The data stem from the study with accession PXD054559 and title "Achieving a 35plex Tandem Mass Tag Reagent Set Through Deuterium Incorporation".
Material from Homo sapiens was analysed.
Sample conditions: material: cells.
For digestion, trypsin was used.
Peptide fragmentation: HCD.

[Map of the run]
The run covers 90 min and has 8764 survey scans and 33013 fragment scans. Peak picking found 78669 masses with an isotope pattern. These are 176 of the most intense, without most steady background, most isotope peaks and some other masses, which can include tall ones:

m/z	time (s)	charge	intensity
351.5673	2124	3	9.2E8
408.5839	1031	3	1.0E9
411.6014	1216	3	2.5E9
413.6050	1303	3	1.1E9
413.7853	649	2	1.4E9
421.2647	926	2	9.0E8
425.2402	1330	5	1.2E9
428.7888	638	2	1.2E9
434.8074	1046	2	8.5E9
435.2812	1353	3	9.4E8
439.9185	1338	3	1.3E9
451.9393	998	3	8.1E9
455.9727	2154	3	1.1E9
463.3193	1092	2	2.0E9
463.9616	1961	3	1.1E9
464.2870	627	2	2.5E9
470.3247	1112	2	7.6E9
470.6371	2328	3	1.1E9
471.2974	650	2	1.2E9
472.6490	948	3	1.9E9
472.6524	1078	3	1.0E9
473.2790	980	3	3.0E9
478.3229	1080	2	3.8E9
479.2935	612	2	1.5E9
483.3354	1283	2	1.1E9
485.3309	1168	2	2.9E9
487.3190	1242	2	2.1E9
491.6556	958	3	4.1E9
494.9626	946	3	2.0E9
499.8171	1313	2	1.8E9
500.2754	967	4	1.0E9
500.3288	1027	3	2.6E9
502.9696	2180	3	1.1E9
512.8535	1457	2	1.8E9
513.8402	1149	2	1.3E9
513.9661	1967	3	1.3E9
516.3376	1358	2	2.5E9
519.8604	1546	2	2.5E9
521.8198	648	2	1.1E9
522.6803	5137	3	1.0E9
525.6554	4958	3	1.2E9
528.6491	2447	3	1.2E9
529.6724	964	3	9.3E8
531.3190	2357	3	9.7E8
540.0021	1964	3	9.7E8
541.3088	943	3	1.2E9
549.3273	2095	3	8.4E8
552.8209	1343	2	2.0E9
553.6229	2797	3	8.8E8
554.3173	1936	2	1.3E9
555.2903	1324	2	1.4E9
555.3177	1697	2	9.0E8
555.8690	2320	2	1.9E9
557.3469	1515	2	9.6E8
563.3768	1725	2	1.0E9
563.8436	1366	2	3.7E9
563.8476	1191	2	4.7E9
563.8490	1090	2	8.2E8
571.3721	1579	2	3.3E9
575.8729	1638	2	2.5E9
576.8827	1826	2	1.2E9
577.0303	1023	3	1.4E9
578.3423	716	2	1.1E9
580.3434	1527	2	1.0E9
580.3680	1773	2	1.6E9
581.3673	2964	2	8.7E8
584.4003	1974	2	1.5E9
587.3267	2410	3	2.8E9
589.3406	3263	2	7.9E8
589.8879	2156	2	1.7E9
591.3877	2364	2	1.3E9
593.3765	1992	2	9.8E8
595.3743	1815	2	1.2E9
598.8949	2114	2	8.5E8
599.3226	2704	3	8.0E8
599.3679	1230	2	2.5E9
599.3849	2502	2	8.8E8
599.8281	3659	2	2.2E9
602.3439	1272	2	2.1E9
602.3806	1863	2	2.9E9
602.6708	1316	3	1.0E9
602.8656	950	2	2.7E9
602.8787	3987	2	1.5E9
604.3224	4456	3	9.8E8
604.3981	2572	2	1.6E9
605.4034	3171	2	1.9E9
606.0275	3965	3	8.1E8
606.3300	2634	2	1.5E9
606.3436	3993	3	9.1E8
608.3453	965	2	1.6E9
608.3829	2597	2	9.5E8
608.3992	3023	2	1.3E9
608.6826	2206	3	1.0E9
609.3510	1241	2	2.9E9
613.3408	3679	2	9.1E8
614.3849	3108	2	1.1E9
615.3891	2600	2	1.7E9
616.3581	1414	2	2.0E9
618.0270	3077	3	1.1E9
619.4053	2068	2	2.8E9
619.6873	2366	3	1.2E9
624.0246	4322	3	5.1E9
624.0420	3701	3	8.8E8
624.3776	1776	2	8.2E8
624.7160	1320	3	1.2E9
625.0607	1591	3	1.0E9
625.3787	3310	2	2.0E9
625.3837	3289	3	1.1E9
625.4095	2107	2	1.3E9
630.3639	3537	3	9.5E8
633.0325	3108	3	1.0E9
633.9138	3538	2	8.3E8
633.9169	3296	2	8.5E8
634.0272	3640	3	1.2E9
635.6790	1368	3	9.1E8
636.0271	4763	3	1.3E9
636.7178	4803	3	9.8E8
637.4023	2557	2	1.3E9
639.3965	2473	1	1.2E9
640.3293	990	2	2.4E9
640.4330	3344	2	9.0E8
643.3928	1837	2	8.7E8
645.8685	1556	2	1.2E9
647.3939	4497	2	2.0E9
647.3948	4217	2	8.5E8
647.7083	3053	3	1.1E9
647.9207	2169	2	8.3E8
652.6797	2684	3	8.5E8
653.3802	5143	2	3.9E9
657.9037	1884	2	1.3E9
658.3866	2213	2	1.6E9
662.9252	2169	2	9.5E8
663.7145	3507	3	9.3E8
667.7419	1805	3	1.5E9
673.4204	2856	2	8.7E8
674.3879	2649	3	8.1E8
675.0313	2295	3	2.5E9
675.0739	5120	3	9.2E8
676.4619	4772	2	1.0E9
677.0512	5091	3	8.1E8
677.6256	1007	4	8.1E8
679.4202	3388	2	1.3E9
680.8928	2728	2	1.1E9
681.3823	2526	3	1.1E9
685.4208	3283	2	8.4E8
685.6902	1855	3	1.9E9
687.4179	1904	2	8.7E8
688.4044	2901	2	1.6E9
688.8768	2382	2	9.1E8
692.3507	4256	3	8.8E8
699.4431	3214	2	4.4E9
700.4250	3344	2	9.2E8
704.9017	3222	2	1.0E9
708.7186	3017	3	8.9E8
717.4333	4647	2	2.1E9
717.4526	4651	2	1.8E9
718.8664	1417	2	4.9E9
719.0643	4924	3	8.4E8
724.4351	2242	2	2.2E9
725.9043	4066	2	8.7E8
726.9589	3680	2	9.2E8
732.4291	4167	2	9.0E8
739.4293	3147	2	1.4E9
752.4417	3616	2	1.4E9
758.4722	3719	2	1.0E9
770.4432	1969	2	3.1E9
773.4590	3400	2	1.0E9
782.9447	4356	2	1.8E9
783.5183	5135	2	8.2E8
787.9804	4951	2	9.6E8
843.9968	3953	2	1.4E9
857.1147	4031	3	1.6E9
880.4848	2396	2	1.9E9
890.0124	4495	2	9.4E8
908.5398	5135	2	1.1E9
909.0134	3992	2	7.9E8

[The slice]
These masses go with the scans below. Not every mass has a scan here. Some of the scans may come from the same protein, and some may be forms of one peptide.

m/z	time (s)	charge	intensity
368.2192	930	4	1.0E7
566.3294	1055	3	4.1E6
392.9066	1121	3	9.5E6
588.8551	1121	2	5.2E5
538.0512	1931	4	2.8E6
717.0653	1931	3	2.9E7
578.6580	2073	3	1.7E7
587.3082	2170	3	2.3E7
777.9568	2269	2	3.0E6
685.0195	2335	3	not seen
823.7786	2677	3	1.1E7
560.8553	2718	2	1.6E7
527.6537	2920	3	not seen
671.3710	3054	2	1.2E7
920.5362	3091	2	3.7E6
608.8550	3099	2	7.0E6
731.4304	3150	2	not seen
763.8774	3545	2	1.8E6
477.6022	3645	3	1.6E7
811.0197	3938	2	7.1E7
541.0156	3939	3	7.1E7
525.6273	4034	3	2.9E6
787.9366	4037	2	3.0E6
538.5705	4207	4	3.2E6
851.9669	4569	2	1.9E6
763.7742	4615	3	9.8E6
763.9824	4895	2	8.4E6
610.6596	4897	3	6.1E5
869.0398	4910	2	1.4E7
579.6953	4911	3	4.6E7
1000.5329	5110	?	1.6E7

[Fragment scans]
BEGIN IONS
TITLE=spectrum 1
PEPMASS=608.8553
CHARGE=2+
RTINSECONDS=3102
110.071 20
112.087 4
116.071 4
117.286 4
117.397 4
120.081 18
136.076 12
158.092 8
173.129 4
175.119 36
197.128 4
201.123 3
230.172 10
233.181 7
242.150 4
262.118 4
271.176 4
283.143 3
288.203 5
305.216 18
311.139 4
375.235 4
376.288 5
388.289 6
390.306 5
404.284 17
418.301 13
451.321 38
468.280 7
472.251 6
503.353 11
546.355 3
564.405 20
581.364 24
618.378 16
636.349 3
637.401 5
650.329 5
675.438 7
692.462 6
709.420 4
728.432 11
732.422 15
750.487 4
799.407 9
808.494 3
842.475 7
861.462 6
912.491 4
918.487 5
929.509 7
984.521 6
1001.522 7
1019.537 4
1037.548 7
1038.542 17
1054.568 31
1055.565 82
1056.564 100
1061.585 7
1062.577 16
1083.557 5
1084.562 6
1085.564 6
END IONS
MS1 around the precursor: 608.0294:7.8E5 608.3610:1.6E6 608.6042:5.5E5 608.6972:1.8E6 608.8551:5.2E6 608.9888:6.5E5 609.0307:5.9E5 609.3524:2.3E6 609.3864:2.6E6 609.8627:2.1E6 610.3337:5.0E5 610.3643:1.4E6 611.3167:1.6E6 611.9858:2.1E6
Explained peaks: 175.119 (y1+), 288.203 (y2+), 375.235 (y3+), 636.349 (y5+), 799.407 (y6+), 418.301 (b1+), 581.364 (b2+), 728.432 (b3+), 842.475 (b4+), 929.509 (b5+), 158.092 (y1-NH3+), 271.176 (y2-NH3+), 472.251 (y4-NH3+), 912.491 (b5-NH3+), 390.306 (a1+), 112.087 (imm(R-NH3)), 120.081 (imm(F)), 136.076 (imm(Y)), 305.216 (tag ion)
Rank 1: [TMTpro]-LYFNSLR
Est. probability: 99%
From: [Pyruvate dehydrogenase [acetyl-transferring]]-phosphatase 1, mitochondrial (PDP1, Q9P0J1)

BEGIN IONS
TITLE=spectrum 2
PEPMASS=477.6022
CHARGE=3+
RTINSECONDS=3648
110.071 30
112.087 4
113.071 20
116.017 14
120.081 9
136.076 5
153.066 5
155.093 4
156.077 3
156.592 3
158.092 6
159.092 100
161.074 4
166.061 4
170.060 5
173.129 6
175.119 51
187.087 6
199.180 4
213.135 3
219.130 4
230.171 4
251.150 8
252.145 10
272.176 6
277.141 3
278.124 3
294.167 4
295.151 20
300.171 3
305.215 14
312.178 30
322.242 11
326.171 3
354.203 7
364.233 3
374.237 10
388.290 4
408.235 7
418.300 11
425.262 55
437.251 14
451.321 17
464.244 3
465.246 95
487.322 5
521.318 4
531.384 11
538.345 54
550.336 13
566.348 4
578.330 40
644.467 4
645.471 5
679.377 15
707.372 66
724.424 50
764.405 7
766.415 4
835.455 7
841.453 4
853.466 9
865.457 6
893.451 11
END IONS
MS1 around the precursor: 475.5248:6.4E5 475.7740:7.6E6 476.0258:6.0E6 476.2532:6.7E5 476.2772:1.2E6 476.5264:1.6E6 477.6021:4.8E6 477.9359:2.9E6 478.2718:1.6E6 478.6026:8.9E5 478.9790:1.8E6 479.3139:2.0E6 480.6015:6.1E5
Explained peaks: 175.119 (y1+), 312.178 (y2+), 156.592 (y2++), 425.262 (y3+), 213.135 (y3++), 538.345 (y4+), 724.424 (y5+), 853.466 (y6+), 465.246 (b1+), 578.330 (b2+), 707.372 (b3+), 893.451 (b4+), 158.092 (y1-NH3+), 294.167 (y2-H2O+), 295.151 (y2-NH3+), 408.235 (y3-NH3+), 521.318 (y4-NH3+), 354.203 (y5-NH3++), 835.455 (y6-H2O+), 437.251 (a1+), 550.336 (a2+), 679.377 (a3+), 865.457 (a4+), 251.150 (int IH), 272.176 (int WL-CO), 300.171 (int WL), 364.233 (int LIH), 110.071 (imm(H)), 112.087 (imm(R-NH3)), 159.092 (imm(W)), 305.215 (tag ion)
Rank 1: [TMTpro]-C[Carbamidomethyl]LEWLIHR
Est. probability: 99%
From: HEAT repeat-containing protein 1 (HEATR1, Q9H583)

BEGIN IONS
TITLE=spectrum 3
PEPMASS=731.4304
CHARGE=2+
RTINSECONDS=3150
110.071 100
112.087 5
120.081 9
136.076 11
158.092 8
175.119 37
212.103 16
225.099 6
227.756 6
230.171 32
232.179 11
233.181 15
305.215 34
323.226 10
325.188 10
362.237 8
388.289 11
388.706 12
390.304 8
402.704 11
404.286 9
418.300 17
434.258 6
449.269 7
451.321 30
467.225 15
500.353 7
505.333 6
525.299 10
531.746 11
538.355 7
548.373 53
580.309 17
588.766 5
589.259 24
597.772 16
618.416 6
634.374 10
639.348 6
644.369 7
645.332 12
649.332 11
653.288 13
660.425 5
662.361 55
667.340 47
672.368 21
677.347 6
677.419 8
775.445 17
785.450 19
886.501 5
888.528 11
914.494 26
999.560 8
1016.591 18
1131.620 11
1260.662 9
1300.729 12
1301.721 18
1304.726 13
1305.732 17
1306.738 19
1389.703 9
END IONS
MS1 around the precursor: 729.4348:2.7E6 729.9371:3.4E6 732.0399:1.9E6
Explained peaks: 451.321 (y1+), 548.373 (y2+), 677.419 (y3+), 362.237 (b1+), 525.299 (b2+), 672.368 (b3+), 785.450 (b4+), 914.494 (b5+), 644.369 (a3+), 886.501 (a5+), 120.081 (imm(F)), 136.076 (imm(Y)), 305.215 (tag ion)
Rank 1: [TMTpro]-GYFLEPK[TMTpro]
Est. probability: 90%
From: Glycerophosphocholine phosphodiesterase GPCPD1 (GPCPD1, Q9NPB8)

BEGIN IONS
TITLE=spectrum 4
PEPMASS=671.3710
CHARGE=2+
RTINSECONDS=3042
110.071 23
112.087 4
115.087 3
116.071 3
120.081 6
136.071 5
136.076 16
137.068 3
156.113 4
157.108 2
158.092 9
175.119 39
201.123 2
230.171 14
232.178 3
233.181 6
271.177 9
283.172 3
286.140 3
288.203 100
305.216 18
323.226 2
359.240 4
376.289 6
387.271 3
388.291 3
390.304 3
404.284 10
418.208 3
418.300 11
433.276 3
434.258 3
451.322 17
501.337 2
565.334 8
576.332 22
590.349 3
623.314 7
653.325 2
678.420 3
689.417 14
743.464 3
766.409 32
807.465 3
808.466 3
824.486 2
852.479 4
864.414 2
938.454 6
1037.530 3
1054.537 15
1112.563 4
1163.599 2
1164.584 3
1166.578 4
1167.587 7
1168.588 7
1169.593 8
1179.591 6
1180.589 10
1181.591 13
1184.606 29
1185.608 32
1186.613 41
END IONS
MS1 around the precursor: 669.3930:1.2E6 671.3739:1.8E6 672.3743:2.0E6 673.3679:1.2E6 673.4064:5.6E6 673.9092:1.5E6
Explained peaks: 175.119 (y1+), 288.203 (y2+), 653.325 (y5+), 766.409 (y6+), 938.454 (y8+), 404.284 (b1+), 576.332 (b3+), 689.417 (b4+), 852.479 (b5+), 1054.537 (b7+), 157.108 (y1-H2O+), 158.092 (y1-NH3+), 271.177 (y2-NH3+), 864.414 (y7-NH3+), 376.289 (a1+), 824.486 (a5+), 286.140 (int GDL), 112.087 (imm(R-NH3)), 136.076 (imm(Y)), 305.216 (tag ion)
Rank 1: [TMTpro]-VGDLYSDLR
Est. probability: 99%
From: Spectrin beta chain, non-erythrocytic 2 (SPTBN2, O15020)

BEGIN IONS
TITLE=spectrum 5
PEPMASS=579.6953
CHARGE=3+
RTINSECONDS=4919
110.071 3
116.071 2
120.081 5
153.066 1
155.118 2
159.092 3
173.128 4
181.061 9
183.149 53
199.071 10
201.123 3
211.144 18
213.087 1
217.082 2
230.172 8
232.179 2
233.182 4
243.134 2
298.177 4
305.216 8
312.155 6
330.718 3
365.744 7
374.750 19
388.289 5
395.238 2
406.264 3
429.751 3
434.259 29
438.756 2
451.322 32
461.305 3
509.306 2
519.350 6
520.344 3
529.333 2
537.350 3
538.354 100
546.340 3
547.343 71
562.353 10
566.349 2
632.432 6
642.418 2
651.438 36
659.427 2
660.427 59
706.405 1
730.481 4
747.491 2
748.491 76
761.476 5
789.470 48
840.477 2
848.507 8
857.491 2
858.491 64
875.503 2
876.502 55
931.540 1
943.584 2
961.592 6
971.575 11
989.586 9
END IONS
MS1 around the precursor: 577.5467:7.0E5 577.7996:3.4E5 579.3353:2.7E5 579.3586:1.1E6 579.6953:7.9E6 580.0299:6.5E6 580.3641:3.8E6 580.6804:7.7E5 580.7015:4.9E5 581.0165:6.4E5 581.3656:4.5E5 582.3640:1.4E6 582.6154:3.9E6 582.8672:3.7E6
Explained peaks: 451.322 (y1+), 538.354 (y2+), 651.438 (y3+), 748.491 (y4+), 374.750 (y4++), 434.259 (b1+), 547.343 (b2+), 660.427 (b3+), 789.470 (b4+), 876.502 (b5+), 989.586 (b6+), 520.344 (y2-H2O+), 730.481 (y4-H2O+), 365.744 (y4-H2O++), 529.333 (b2-H2O+), 642.418 (b3-H2O+), 858.491 (b5-H2O+), 971.575 (b6-H2O+), 406.264 (a1+), 519.350 (a2+), 632.432 (a3+), 761.476 (a4+), 848.507 (a5+), 961.592 (a6+), 173.128 (int SL-CO), 183.149 (int LP-CO), 199.071 (int ES-H2O), 201.123 (int SL), 211.144 (int LP), 217.082 (int ES), 243.134 (int LE), 298.177 (int SLP), 305.216 (tag ion)
Rank 1: [TMTpro]-ELLESLPLSK[TMTpro]
Est. probability: 99%
From: Cell division cycle protein 16 homolog (CDC16, Q13042)

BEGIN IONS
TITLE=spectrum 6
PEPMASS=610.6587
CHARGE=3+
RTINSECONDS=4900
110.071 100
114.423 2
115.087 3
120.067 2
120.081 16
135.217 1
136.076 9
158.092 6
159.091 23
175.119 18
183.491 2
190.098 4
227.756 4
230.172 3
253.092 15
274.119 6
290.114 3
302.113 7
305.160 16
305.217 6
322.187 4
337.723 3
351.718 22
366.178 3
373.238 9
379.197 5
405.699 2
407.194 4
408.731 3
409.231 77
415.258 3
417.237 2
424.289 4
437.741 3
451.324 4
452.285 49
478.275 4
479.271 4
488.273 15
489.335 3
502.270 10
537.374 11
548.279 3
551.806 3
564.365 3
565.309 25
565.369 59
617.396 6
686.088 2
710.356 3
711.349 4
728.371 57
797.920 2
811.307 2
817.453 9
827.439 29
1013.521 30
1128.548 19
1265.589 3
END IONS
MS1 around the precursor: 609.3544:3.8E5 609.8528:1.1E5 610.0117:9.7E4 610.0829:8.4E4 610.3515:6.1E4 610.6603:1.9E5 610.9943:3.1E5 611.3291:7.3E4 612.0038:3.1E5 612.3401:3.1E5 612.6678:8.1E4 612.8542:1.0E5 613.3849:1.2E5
Explained peaks: 175.119 (y1+), 322.187 (y2+), 478.275 (y4+), 565.309 (y5+), 728.371 (y6+), 827.439 (y7+), 1013.521 (y8+), 1128.548 (y9+), 452.285 (b1+), 565.369 (b2+), 351.718 (b3++), 817.453 (b4+), 409.231 (b4++), 502.270 (b5++), 551.806 (b6++), 158.092 (y1-NH3+), 305.160 (y2-NH3+), 548.279 (y5-NH3+), 710.356 (y6-H2O+), 711.349 (y6-NH3+), 424.289 (a1+), 537.374 (a2+), 253.092 (int HD), 274.119 (int DW-CO), 302.113 (int DW), 366.178 (int IHD), 407.194 (int VYSG), 110.071 (imm(H)), 120.081 (imm(F)), 136.076 (imm(Y)), 159.091 (imm(W)), 305.217 (tag ion)
Rank 1: [TMTpro]-FIHDWVYSGVFR
Est. probability: 99%
From: Gamma-tubulin complex component 6 (TUBGCP6, Q96RT7)

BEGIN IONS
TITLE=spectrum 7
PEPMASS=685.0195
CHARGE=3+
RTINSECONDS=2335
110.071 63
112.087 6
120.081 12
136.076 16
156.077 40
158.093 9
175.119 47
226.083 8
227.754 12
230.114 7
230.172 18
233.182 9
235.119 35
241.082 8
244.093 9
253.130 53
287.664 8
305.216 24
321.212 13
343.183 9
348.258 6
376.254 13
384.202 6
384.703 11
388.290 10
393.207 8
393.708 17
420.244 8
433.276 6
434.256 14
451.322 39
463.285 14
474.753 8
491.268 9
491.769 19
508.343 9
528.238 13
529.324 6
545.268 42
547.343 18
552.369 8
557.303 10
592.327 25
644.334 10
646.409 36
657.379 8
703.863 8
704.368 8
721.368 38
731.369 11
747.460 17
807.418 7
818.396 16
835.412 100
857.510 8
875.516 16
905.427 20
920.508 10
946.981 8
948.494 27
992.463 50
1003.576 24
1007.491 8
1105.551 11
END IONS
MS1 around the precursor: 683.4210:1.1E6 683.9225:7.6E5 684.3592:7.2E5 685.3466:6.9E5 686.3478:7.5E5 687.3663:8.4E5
Explained peaks: 175.119 (y1+), 545.268 (y5+), 644.334 (y6+), 731.369 (y7+), 818.396 (y8+), 905.427 (y9+), 992.463 (y10+), 1105.551 (y11+), 376.254 (b1+), 463.285 (b2+), 592.327 (b3+), 721.368 (b4+), 835.412 (b5+), 948.494 (b6+), 158.093 (y1-NH3+), 528.238 (y5-NH3+), 348.258 (a1+), 807.418 (a5+), 112.087 (imm(R-NH3)), 305.216 (tag ion)
Rank 1: [TMTpro]-ASEENLLSSSSVPSADR
Est. probability: 99%
From: Eukaryotic translation initiation factor 4E transporter (EIF4ENIF1, Q9NRA8)

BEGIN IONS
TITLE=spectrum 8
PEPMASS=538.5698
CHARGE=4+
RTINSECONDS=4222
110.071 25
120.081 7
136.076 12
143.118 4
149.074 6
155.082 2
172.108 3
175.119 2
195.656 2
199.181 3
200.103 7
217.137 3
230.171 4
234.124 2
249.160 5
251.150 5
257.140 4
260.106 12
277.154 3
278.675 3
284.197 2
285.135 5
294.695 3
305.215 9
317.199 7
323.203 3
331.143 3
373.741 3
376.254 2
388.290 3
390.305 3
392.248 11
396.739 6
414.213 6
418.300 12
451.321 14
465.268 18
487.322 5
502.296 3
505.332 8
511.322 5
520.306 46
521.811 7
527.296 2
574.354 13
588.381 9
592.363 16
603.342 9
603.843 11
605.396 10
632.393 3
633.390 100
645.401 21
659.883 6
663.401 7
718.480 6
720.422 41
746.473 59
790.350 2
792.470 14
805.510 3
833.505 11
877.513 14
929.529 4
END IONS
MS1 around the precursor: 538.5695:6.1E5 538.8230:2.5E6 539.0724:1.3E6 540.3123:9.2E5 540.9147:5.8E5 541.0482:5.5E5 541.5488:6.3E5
Explained peaks: 451.321 (y1+), 588.381 (y2+), 294.695 (y2++), 645.401 (y3+), 323.203 (y3++), 792.470 (y4+), 396.739 (y4++), 929.529 (y5+), 465.268 (y5++), 521.811 (y6++), 603.342 (y7++), 659.883 (y8++), 418.300 (b1+), 505.332 (b2+), 592.363 (b3+), 663.401 (b4+), 720.422 (b5+), 833.505 (b6+), 487.322 (b2-H2O+), 574.354 (b3-H2O+), 390.305 (a1+), 805.510 (a6+), 249.160 (int IY-CO), 251.150 (int LH), 257.140 (int HF-CO), 277.154 (int IY), 284.197 (int GLI), 285.135 (int HF), 414.213 (int YLH), 527.296 (int IYLH), 110.071 (imm(H)), 120.081 (imm(F)), 136.076 (imm(Y)), 305.215 (tag ion), 603.843 (y7++ iso1)
Rank 1: [TMTpro]-LSSAGLIYLHFGHK[TMTpro]
Est. probability: 99%
From: MYG1 exonuclease (MYG1, Q9HB07)

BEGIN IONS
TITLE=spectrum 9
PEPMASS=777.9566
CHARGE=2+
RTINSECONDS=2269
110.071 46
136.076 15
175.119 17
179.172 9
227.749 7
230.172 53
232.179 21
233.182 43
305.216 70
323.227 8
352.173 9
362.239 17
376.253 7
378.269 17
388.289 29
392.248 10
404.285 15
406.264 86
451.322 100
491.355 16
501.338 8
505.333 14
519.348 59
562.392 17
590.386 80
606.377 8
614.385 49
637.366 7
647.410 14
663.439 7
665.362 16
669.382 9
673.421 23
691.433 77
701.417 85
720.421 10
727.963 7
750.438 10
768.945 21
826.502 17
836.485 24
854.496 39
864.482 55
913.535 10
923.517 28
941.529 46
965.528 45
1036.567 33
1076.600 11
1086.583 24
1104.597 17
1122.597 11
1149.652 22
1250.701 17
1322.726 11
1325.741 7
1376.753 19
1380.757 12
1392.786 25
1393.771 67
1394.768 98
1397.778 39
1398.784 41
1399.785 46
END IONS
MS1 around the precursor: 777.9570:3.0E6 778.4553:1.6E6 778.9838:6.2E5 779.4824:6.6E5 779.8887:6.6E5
Explained peaks: 451.322 (y1+), 614.385 (y2+), 701.417 (y3+), 864.482 (y4+), 965.528 (y5+), 1036.567 (y6+), 1149.652 (y7+), 406.264 (b1+), 519.348 (b2+), 590.386 (b3+), 691.433 (b4+), 854.496 (b5+), 941.529 (b6+), 1104.597 (b7+), 501.338 (b2-H2O+), 673.421 (b4-H2O+), 836.485 (b5-H2O+), 923.517 (b6-H2O+), 1086.583 (b7-H2O+), 378.269 (a1+), 491.355 (a2+), 562.392 (a3+), 663.439 (a4+), 826.502 (a5+), 913.535 (a6+), 1076.600 (a7+), 768.945 (p-H2O++), 136.076 (imm(Y)), 305.216 (tag ion)
Rank 1: [TMTpro]-TLATYSYK[TMTpro]
Est. probability: 99%
From: Cell division cycle protein 16 homolog (CDC16, Q13042)

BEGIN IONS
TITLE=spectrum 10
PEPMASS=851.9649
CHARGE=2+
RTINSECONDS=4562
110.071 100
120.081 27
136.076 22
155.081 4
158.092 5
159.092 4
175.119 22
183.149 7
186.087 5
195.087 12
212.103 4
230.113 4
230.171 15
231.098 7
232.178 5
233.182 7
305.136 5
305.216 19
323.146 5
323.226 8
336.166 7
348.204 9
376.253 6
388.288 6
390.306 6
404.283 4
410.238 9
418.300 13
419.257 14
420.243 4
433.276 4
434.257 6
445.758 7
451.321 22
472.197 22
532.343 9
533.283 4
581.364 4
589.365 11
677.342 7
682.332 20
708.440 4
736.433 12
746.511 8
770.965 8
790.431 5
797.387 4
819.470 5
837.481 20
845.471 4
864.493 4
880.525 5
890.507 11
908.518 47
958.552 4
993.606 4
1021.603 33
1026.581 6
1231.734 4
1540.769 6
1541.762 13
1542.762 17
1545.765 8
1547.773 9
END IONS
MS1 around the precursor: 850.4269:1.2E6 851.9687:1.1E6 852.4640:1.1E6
Explained peaks: 472.197 (y4+), 682.332 (y6+), 419.257 (b1+), 532.343 (b2+), 589.365 (b3+), 736.433 (b4+), 837.481 (b5+), 908.518 (b6+), 1021.603 (b7+), 1231.734 (b9+), 819.470 (b5-H2O+), 890.507 (b6-H2O+), 708.440 (a4+), 880.525 (a6+), 993.606 (a7+), 158.092 (int GQ-CO), 186.087 (int GQ), 195.087 (int HG), 323.146 (int HGQ), 348.204 (int PLH), 533.283 (int PLHGQ), 110.071 (imm(H)), 120.081 (imm(F)), 305.216 (tag ion)
Rank 1: [TMTpro]-NLGFTAIPLHGQM
Est. probability: 99%
From: Probable ATP-dependent RNA helicase DDX47 (DDX47, Q9H0S4)

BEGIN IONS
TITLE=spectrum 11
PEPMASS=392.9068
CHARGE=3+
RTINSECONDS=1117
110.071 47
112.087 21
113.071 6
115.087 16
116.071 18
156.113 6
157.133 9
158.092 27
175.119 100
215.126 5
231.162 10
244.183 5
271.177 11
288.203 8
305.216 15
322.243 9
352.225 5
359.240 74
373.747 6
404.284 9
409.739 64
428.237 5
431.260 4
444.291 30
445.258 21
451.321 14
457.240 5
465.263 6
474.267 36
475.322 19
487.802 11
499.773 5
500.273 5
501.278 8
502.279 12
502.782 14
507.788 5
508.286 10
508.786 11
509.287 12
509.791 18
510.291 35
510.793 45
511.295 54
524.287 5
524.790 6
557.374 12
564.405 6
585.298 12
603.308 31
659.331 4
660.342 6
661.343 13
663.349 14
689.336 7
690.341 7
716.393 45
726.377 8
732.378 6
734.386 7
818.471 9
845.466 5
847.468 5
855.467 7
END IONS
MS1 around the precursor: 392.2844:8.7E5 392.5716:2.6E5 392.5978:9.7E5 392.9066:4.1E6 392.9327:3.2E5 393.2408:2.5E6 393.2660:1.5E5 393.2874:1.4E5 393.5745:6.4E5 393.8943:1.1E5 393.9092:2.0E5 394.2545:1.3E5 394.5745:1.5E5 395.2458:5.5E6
Explained peaks: 175.119 (y1+), 288.203 (y2+), 359.240 (y3+), 474.267 (y4+), 603.308 (y5+), 716.393 (y6+), 231.162 (b1++), 352.225 (b3++), 818.471 (b4+), 409.739 (b4++), 445.258 (b5++), 158.092 (y1-NH3+), 271.177 (y2-NH3+), 457.240 (y4-NH3+), 585.298 (y5-H2O+), 557.374 (b2-NH3+), 112.087 (imm(R-NH3)), 305.216 (tag ion)
Rank 1: [TMTpro]-RLEDALR
Est. probability: 95%
From: Spectrin beta chain, non-erythrocytic 2 (SPTBN2, O15020) (or a close relative)

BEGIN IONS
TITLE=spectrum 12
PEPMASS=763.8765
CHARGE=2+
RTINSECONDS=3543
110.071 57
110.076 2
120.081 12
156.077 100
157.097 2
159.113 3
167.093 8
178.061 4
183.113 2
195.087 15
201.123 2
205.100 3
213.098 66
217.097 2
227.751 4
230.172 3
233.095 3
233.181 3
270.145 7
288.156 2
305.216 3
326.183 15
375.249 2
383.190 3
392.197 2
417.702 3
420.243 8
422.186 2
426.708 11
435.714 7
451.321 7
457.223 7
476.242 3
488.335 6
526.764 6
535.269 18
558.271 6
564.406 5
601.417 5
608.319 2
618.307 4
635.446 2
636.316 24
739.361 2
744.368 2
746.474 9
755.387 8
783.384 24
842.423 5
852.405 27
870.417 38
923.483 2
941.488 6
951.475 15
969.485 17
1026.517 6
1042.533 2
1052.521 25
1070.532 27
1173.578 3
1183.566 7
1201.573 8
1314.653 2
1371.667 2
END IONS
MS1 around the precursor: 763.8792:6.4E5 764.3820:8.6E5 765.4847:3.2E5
Explained peaks: 156.077 (y1+), 213.098 (y2+), 326.183 (y3+), 457.223 (y4+), 558.271 (y5+), 744.368 (y7+), 420.243 (b1+), 535.269 (b2+), 636.316 (b3+), 783.384 (b4+), 870.417 (b5+), 969.485 (b6+), 1070.532 (b7+), 1201.573 (b8+), 1314.653 (b9+), 1371.667 (b10+), 195.087 (y2-H2O+), 618.307 (b3-H2O+), 852.405 (b5-H2O+), 951.475 (b6-H2O+), 1052.521 (b7-H2O+), 1183.566 (b8-H2O+), 608.319 (a3+), 755.387 (a4+), 842.423 (a5+), 941.488 (a6+), 1042.533 (a7+), 1173.578 (a8+), 183.113 (int VT-H2O), 201.123 (int VT), 205.100 (int TM-CO), 233.095 (int TM), 270.145 (int SVT-H2O), 288.156 (int SVT), 110.071 (imm(H)), 120.081 (imm(F)), 305.216 (tag ion)
Rank 1: [TMTpro]-DDTFSVTMLGH
Est. probability: 99%
From: Cell division cycle protein 16 homolog (CDC16, Q13042)

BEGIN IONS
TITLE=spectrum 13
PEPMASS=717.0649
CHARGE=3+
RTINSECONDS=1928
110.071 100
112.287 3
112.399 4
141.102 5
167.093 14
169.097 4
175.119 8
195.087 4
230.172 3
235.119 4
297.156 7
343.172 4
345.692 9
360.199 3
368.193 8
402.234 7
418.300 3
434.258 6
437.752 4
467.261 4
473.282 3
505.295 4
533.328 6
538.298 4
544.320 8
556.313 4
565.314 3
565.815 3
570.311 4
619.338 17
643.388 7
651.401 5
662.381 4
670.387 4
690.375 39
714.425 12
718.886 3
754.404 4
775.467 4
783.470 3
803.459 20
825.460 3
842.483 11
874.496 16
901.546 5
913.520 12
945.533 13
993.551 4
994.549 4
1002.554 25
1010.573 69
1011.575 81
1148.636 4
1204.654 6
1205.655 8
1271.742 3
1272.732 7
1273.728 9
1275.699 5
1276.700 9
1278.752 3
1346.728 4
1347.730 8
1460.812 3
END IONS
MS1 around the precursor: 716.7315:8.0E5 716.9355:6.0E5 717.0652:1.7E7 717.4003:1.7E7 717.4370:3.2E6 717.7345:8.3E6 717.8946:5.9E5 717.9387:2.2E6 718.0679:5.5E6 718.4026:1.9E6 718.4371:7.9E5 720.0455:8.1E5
Explained peaks: 175.119 (y1+), 360.199 (y3+), 473.282 (y4+), 544.320 (y5+), 643.388 (y6+), 714.425 (y7+), 842.483 (y8+), 913.520 (y9+), 1010.573 (y10+), 1204.654 (y12+), 1275.699 (y13+), 1346.728 (y14+), 434.258 (b1+), 505.295 (b2+), 619.338 (b3+), 690.375 (b4+), 803.459 (b5+), 874.496 (b6+), 945.533 (b7+), 1002.554 (b8+), 570.311 (b9++), 343.172 (y3-NH3+), 825.460 (y8-NH3+), 993.551 (y10-NH3+), 662.381 (a4+), 775.467 (a5+), 141.102 (int PA-CO), 167.093 (int GH-CO), 169.097 (int PA), 195.087 (int GH), 235.119 (int HP), 297.156 (int PAQ), 368.193 (int PAQA), 467.261 (int PAQAV), 538.298 (int PAQAVA), 110.071 (imm(H)), 994.549 (y10-NH3+ iso1), 1011.575 (y10+ iso1), 1205.655 (y12+ iso1)
Rank 1: [TMTpro]-EANALAAGHPAQAVAINAR
Est. probability: 99%
From: Spectrin beta chain, non-erythrocytic 2 (SPTBN2, O15020)

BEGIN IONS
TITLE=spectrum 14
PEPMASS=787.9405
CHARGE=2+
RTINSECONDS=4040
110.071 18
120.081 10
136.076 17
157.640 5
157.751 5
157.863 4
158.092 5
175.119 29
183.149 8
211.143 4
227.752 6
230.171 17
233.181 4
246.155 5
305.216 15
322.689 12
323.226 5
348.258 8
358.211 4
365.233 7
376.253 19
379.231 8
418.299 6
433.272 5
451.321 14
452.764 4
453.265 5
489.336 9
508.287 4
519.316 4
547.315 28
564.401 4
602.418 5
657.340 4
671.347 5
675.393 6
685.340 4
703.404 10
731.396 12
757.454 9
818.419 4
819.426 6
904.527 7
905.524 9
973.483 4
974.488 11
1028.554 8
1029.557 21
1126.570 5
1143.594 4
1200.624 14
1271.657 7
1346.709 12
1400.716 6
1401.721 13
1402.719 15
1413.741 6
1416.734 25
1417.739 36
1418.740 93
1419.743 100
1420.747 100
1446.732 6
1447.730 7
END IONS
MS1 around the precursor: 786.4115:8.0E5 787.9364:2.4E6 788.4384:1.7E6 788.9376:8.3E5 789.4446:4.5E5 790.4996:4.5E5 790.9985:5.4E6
Explained peaks: 175.119 (y1+), 246.155 (y2+), 508.287 (y4+), 671.347 (y5+), 818.419 (y6+), 1028.554 (y8+), 376.253 (b1+), 433.272 (b2+), 547.315 (b3+), 757.454 (b5+), 904.527 (b6+), 158.092 (y1-NH3+), 348.258 (a1+), 519.316 (a3+), 120.081 (imm(F)), 136.076 (imm(Y)), 305.216 (tag ion)
Rank 1: [TMTpro]-AGNPIFYYVAR
Est. probability: 99%
From: Neurofibromin (NF1, P21359)

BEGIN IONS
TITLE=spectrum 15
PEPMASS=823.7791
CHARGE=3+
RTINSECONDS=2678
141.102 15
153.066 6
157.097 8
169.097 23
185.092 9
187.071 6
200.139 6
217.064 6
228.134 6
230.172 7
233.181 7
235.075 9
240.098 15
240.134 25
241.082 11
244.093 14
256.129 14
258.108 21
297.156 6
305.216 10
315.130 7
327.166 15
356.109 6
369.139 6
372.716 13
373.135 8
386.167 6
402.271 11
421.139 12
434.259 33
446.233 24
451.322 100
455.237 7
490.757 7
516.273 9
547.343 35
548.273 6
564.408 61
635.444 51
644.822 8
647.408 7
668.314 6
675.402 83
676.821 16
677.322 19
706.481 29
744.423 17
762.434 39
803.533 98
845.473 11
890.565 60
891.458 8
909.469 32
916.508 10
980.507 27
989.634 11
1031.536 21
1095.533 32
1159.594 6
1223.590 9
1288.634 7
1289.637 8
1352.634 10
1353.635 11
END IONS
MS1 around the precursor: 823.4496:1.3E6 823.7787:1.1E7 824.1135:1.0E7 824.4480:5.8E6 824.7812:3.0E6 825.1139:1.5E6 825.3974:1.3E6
Explained peaks: 451.322 (y1+), 564.408 (y2+), 635.444 (y3+), 706.481 (y4+), 803.533 (y5+), 402.271 (y5++), 890.565 (y6+), 989.634 (y7+), 434.259 (b1+), 547.343 (b2+), 675.402 (b3+), 762.434 (b4+), 909.469 (b5+), 980.507 (b6+), 1095.533 (b7+), 1223.590 (b8+), 1352.634 (b9+), 744.423 (b4-H2O+), 845.473 (b5-CH4SO+), 891.458 (b5-H2O+), 916.508 (b6-CH4SO+), 1031.536 (b7-CH4SO+), 1159.594 (b8-CH4SO+), 1288.634 (b9-CH4SO+), 647.408 (a3+), 141.102 (int PA-CO), 157.097 (int SP-CO), 169.097 (int PA), 185.092 (int SP), 187.071 (int AD), 200.139 (int QV-CO), 217.064 (int SM[Oxidation]-H2O), 228.134 (int QV), 235.075 (int SM[Oxidation]), 240.098 (int QE-H2O), 240.134 (int PAA), 244.093 (int DQ), 256.129 (int SPA), 258.108 (int QE), 315.130 (int ADQ), 327.166 (int SPAA), 373.135 (int DQE), 386.167 (int QEQ), 421.139 (int SM[Oxidation]AD), 305.216 (tag ion), 1289.637 (b9-CH4SO+ iso1), 1353.635 (b9+ iso1)
Rank 1: [TMTpro]-ELQSM[Oxidation]ADQEQVSPAAIK[TMTpro]
Est. probability: 99%
From: Pyrroline-5-carboxylate reductase 1, mitochondrial (PYCR1, P32322)

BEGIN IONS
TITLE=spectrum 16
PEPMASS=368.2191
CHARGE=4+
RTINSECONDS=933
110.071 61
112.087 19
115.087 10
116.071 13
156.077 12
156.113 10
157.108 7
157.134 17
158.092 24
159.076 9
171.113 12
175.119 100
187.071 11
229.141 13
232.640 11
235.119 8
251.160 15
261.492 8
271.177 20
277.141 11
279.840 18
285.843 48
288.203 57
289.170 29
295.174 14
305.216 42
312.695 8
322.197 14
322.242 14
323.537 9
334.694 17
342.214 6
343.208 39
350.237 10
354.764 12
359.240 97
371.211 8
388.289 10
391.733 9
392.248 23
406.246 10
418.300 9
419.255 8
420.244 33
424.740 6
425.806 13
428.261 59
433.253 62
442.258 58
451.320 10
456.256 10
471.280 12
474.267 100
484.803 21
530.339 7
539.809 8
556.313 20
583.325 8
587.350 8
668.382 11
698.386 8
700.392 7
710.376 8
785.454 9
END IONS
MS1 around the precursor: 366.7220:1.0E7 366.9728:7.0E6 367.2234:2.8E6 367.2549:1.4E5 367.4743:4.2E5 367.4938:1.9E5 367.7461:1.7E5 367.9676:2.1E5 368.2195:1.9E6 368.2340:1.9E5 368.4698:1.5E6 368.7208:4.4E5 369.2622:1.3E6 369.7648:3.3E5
Explained peaks: 175.119 (y1+), 288.203 (y2+), 359.240 (y3+), 474.267 (y4+), 587.350 (y5+), 785.454 (y7+), 471.280 (y8++), 539.809 (y9++), 392.248 (b1+), 343.208 (b3++), 229.141 (b3+++), 391.733 (b4++), 261.492 (b4+++), 442.258 (b5++), 295.174 (b5+++), 556.313 (b7++), 371.211 (b7+++), 157.108 (y1-H2O+), 158.092 (y1-NH3+), 271.177 (y2-NH3+), 342.214 (y3-NH3+), 456.256 (y4-H2O+), 668.382 (b3-NH3+), 334.694 (b3-NH3++), 433.253 (b5-H2O++), 159.076 (int DA-CO), 187.071 (int DA), 110.071 (imm(H)), 112.087 (imm(R-NH3)), 305.216 (tag ion)
Rank 1: [TMTpro]-SHRPTLDALR
Est. probability: 99%
From: Spectrin beta chain, non-erythrocytic 2 (SPTBN2, O15020)

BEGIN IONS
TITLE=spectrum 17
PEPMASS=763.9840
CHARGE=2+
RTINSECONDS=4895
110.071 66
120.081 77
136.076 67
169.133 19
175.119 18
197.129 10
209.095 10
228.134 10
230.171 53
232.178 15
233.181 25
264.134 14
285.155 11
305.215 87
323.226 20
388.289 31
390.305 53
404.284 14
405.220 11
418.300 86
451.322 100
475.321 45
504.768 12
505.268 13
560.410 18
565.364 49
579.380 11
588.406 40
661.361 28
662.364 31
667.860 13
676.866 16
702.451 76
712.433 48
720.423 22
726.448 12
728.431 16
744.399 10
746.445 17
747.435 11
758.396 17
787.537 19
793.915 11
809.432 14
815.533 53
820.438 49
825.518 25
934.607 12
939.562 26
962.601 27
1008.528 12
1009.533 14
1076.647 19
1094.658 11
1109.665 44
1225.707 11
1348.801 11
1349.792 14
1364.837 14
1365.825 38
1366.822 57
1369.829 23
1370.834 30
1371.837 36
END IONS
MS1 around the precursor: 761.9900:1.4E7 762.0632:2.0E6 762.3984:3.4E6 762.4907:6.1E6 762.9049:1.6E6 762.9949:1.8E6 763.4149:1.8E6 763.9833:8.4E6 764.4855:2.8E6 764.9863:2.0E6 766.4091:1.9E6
Explained peaks: 451.322 (y1+), 565.364 (y2+), 712.433 (y3+), 825.518 (y4+), 939.562 (y5+), 1109.665 (y7+), 418.300 (b1+), 475.321 (b2+), 588.406 (b3+), 702.451 (b4+), 815.533 (b5+), 962.601 (b6+), 1076.647 (b7+), 390.305 (a1+), 560.410 (a3+), 787.537 (a5+), 934.607 (a6+), 228.134 (int LN), 285.155 (int GLN), 120.081 (imm(F)), 305.215 (tag ion)
Rank 1: [TMTpro]-IGLNLFNK[TMTpro]
Est. probability: 99%
From: IQ motif and SEC7 domain-containing protein 1 (IQSEC1, Q6DN90) (or a close relative)

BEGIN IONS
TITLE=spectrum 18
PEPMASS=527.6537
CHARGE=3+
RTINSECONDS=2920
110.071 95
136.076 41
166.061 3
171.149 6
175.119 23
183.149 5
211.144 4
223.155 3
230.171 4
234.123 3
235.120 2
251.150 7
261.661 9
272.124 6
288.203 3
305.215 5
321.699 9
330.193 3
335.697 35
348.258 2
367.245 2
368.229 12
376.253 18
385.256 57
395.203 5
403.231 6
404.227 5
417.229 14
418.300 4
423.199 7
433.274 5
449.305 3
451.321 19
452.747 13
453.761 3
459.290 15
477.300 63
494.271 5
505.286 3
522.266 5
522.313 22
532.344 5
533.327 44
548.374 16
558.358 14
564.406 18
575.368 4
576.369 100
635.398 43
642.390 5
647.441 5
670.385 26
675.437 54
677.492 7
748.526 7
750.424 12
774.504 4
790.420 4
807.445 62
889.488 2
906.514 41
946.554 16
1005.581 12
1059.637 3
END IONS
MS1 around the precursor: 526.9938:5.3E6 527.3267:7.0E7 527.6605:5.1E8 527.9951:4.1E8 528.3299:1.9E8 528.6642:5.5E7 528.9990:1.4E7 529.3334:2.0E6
Explained peaks: 175.119 (y1+), 288.203 (y2+), 385.256 (y3+), 522.313 (y4+), 261.661 (y4++), 635.398 (y5+), 750.424 (y6+), 807.445 (y7+), 404.227 (y7++), 906.514 (y8+), 453.761 (y8++), 1005.581 (y9+), 376.253 (b1+), 477.300 (b2+), 576.369 (b3+), 675.437 (b4+), 774.504 (b5+), 946.554 (b7+), 1059.637 (b8+), 367.245 (y3-H2O+), 368.229 (y3-NH3+), 505.286 (y4-NH3+), 790.420 (y7-NH3+), 889.488 (y8-NH3+), 459.290 (b2-H2O+), 558.358 (b3-H2O+), 348.258 (a1+), 449.305 (a2+), 548.374 (a3+), 647.441 (a4+), 183.149 (int PL-CO), 211.144 (int PL), 223.155 (int LH-CO), 235.120 (int HP), 251.150 (int LH), 272.124 (int VGD), 423.199 (int GDLH), 110.071 (imm(H)), 305.215 (tag ion)
Rank 1: [TMTpro]-ATVVVGDLHPLR
Est. probability: 99%
From: Ribosome biogenesis protein SLX9 homolog (SLX9, Q9NSI2)

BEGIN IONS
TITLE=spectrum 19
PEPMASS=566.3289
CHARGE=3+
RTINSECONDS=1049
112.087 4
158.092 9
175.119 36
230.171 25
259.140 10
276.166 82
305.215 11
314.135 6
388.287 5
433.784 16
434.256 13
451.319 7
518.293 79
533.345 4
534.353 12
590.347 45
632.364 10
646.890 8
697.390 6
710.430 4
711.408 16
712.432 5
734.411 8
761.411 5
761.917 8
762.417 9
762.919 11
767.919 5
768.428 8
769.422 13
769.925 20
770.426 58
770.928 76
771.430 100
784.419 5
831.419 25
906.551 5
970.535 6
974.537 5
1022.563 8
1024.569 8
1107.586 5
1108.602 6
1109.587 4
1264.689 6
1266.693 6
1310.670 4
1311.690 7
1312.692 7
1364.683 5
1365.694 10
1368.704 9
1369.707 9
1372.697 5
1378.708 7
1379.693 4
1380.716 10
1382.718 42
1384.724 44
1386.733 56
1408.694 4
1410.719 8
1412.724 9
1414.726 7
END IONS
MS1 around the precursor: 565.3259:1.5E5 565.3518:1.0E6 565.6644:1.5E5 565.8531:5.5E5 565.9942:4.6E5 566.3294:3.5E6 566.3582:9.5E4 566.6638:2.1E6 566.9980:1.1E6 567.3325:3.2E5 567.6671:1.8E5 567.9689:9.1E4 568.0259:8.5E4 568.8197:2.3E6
Explained peaks: 175.119 (y1+), 276.166 (y2+), 518.293 (y4+), 831.419 (y7+), 632.364 (y8++), 434.256 (b1+), 433.784 (b2++), 590.347 (b5++), 646.890 (b6++), 711.408 (b7++), 158.092 (y1-NH3+), 259.140 (y2-NH3+), 314.135 (int PTD), 112.087 (imm(R-NH3)), 305.215 (tag ion)
Rank 1: [TMTpro]-EK[TMTpro]PTDLETR
Est. probability: 99%
From: Neurofibromin (NF1, P21359)

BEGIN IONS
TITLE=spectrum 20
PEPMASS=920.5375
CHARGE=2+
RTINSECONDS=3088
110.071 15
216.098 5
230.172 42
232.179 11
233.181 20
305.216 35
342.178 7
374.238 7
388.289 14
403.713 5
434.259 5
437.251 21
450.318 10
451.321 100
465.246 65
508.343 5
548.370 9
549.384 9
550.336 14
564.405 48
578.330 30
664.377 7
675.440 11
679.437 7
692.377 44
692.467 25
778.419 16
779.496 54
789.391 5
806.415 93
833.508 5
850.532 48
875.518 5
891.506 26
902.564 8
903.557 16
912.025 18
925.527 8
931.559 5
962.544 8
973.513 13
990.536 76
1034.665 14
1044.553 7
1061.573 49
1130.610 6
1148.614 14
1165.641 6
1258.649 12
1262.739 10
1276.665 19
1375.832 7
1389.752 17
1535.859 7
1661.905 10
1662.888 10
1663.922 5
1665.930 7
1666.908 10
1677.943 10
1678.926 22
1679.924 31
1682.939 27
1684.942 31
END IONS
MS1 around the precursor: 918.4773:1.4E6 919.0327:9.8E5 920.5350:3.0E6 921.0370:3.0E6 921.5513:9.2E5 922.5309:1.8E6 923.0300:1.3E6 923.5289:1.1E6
Explained peaks: 451.321 (y1+), 564.405 (y2+), 692.467 (y3+), 779.496 (y4+), 850.532 (y5+), 1034.665 (y7+), 1262.739 (y9+), 1375.832 (y10+), 465.246 (b1+), 578.330 (b2+), 692.377 (b3+), 806.415 (b4+), 990.536 (b6+), 1061.573 (b7+), 1148.614 (b8+), 1276.665 (b9+), 1389.752 (b10+), 675.440 (y3-NH3+), 833.508 (y5-NH3+), 903.557 (y6-H2O+), 789.391 (b4-NH3+), 973.513 (b6-NH3+), 1044.553 (b7-NH3+), 1258.649 (b9-H2O+), 437.251 (a1+), 550.336 (a2+), 664.377 (a3+), 778.419 (a4+), 962.544 (a6+), 912.025 (p-NH3++), 216.098 (int SQ), 342.178 (int LNN), 305.216 (tag ion)
Rank 1: [TMTpro]-C[Carbamidomethyl]LNNLAASQLK[TMTpro]
Est. probability: 99%
From: Peptidyl-prolyl cis-trans isomerase FKBP8 (FKBP8, Q14318)

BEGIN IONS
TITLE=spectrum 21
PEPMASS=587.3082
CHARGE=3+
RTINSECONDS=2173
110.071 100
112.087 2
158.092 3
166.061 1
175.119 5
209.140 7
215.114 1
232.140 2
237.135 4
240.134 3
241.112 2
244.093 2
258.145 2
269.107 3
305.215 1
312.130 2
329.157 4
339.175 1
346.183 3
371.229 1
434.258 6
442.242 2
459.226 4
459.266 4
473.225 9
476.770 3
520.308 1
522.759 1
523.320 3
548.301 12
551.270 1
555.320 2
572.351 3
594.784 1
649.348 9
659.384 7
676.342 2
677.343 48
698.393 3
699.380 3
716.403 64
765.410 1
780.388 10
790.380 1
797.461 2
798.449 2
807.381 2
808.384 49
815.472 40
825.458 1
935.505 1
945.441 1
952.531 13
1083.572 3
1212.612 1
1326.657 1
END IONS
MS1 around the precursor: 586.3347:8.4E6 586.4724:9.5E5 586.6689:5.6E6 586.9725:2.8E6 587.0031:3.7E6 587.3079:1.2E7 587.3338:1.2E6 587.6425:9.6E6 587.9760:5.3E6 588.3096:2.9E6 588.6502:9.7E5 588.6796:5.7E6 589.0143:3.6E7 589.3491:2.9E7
Explained peaks: 175.119 (y1+), 232.140 (y2+), 346.183 (y3+), 459.266 (y4+), 572.351 (y5+), 659.384 (y6+), 716.403 (y7+), 815.472 (y8+), 952.531 (y9+), 476.770 (y9++), 1083.572 (y10+), 1212.612 (y11+), 1326.657 (y12+), 434.258 (b1+), 548.301 (b2+), 677.343 (b3+), 808.384 (b4+), 945.441 (b5+), 473.225 (b5++), 522.759 (b6++), 551.270 (b7++), 594.784 (b8++), 158.092 (y1-NH3+), 215.114 (y2-NH3+), 329.157 (y3-NH3+), 442.242 (y4-NH3+), 555.320 (y5-NH3+), 698.393 (y7-H2O+), 699.380 (y7-NH3+), 797.461 (y8-H2O+), 798.449 (y8-NH3+), 935.505 (y9-NH3+), 790.380 (b4-H2O+), 520.308 (a2+), 649.348 (a3+), 780.388 (a4+), 209.140 (int HV-CO), 237.135 (int HV), 240.134 (int GSL-H2O), 241.112 (int MH-CO), 244.093 (int NE), 258.145 (int GSL), 269.107 (int MH), 371.229 (int GSLL), 110.071 (imm(H)), 112.087 (imm(R-NH3)), 305.215 (tag ion)
Rank 1: [TMTpro]-ENEMHVGSLLNGR
Est. probability: 99%
From: AT-rich interactive domain-containing protein 2 (ARID2, Q68CP9)

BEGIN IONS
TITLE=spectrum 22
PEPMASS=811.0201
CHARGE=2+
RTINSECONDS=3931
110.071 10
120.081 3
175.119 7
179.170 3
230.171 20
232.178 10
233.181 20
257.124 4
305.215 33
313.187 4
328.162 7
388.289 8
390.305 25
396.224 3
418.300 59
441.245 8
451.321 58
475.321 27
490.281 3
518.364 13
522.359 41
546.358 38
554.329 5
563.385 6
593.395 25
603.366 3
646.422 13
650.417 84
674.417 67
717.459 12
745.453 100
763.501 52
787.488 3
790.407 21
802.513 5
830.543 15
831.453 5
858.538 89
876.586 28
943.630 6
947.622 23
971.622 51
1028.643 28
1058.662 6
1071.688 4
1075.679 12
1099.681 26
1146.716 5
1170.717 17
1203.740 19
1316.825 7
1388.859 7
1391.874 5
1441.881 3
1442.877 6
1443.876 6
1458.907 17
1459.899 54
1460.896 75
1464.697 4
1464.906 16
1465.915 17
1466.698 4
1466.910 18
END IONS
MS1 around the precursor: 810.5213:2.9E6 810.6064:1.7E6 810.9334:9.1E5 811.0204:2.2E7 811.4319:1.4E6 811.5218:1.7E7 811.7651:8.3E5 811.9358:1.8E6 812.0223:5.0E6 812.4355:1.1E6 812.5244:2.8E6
Explained peaks: 451.321 (y1+), 522.359 (y2+), 593.395 (y3+), 650.417 (y4+), 763.501 (y5+), 876.586 (y6+), 947.622 (y7+), 1075.679 (y8+), 1146.716 (y9+), 1203.740 (y10+), 418.300 (b1+), 475.321 (b2+), 546.358 (b3+), 674.417 (b4+), 745.453 (b5+), 858.538 (b6+), 971.622 (b7+), 1028.643 (b8+), 1099.681 (b9+), 1170.717 (b10+), 1058.662 (y8-NH3+), 390.305 (a1+), 518.364 (a3+), 646.422 (a4+), 717.459 (a5+), 830.543 (a6+), 943.630 (a7+), 1071.688 (a9+), 802.513 (p-NH3++), 257.124 (int GAQ), 313.187 (int QAL), 328.162 (int GAQA), 305.215 (tag ion)
Rank 1: [TMTpro]-LGAQALLGAAK[TMTpro]
Est. probability: 99%
From: Pyrroline-5-carboxylate reductase 1, mitochondrial (PYCR1, P32322) (or a close relative)

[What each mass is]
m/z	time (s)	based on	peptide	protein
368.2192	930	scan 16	[TMTpro]-SHRPTLDALR	SPTBN2
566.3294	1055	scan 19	[TMTpro]-EK[TMTpro]PTDLETR	NF1
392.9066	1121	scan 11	[TMTpro]-RLEDALR	SPTBN2 (or a close relative)
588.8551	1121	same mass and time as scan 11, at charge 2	[TMTpro]-RLEDALR	SPTBN2 (or a close relative)
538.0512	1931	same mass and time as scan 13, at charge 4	[TMTpro]-EANALAAGHPAQAVAINAR	SPTBN2
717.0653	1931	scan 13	[TMTpro]-EANALAAGHPAQAVAINAR	SPTBN2
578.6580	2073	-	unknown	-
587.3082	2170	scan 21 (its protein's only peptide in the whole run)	[TMTpro]-ENEMHVGSLLNGR	ARID2 (rests on one peptide)
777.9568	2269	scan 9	[TMTpro]-TLATYSYK[TMTpro]	CDC16
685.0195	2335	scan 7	[TMTpro]-ASEENLLSSSSVPSADR	EIF4ENIF1
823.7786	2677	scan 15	[TMTpro]-ELQSM[Oxidation]ADQEQVSPAAIK[TMTpro]	PYCR1
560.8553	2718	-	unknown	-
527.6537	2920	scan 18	[TMTpro]-ATVVVGDLHPLR	SLX9
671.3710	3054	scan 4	[TMTpro]-VGDLYSDLR	SPTBN2
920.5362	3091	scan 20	[TMTpro]-C[Carbamidomethyl]LNNLAASQLK[TMTpro]	FKBP8
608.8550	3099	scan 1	[TMTpro]-LYFNSLR	PDP1
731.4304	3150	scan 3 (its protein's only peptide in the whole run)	[TMTpro]-GYFLEPK[TMTpro]	GPCPD1 (rests on one peptide)
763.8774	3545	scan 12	[TMTpro]-DDTFSVTMLGH	CDC16
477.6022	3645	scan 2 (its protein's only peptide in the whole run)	[TMTpro]-C[Carbamidomethyl]LEWLIHR	HEATR1 (rests on one peptide)
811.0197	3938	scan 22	[TMTpro]-LGAQALLGAAK[TMTpro]	PYCR1 (or a close relative)
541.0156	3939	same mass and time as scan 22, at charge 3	[TMTpro]-LGAQALLGAAK[TMTpro]	PYCR1 (or a close relative)
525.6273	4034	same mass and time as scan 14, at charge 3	[TMTpro]-AGNPIFYYVAR	NF1
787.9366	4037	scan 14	[TMTpro]-AGNPIFYYVAR	NF1
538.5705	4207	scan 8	[TMTpro]-LSSAGLIYLHFGHK[TMTpro]	MYG1
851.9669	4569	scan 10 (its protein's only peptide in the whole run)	[TMTpro]-NLGFTAIPLHGQM	DDX47 (rests on one peptide)
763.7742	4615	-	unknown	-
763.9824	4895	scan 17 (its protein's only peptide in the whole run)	[TMTpro]-IGLNLFNK[TMTpro]	IQSEC1 (or a close relative) (rests on one peptide)
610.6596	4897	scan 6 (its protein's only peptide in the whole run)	[TMTpro]-FIHDWVYSGVFR	TUBGCP6 (rests on one peptide)
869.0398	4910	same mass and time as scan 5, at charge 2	[TMTpro]-ELLESLPLSK[TMTpro]	CDC16
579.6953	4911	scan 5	[TMTpro]-ELLESLPLSK[TMTpro]	CDC16
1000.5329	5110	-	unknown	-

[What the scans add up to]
- Scans 4, 11, 13 and 16: 4 peptides of Spectrin beta chain, non-erythrocytic 2 (SPTBN2, O15020). These scans cover residues 78-86, 798-807, 1021-1039 and 1583-1589 of its 2390 residues. 1 of the peptides could also come from a close relative.
- Scans 5, 9 and 12: 3 peptides of Cell division cycle protein 16 homolog (CDC16, Q13042). These scans cover residues 147-154, 183-192 and 511-521 of its 620 residues.
- Scans 14 and 19: 2 peptides of Neurofibromin (NF1, P21359). These scans cover residues 479-487 and 1601-1611 of its 2839 residues.
- Scans 15 and 22: 2 peptides of Pyrroline-5-carboxylate reductase 1, mitochondrial (PYCR1, P32322). These scans cover residues 205-215 and 267-283 of its 319 residues. 1 of the peptides could also come from a close relative.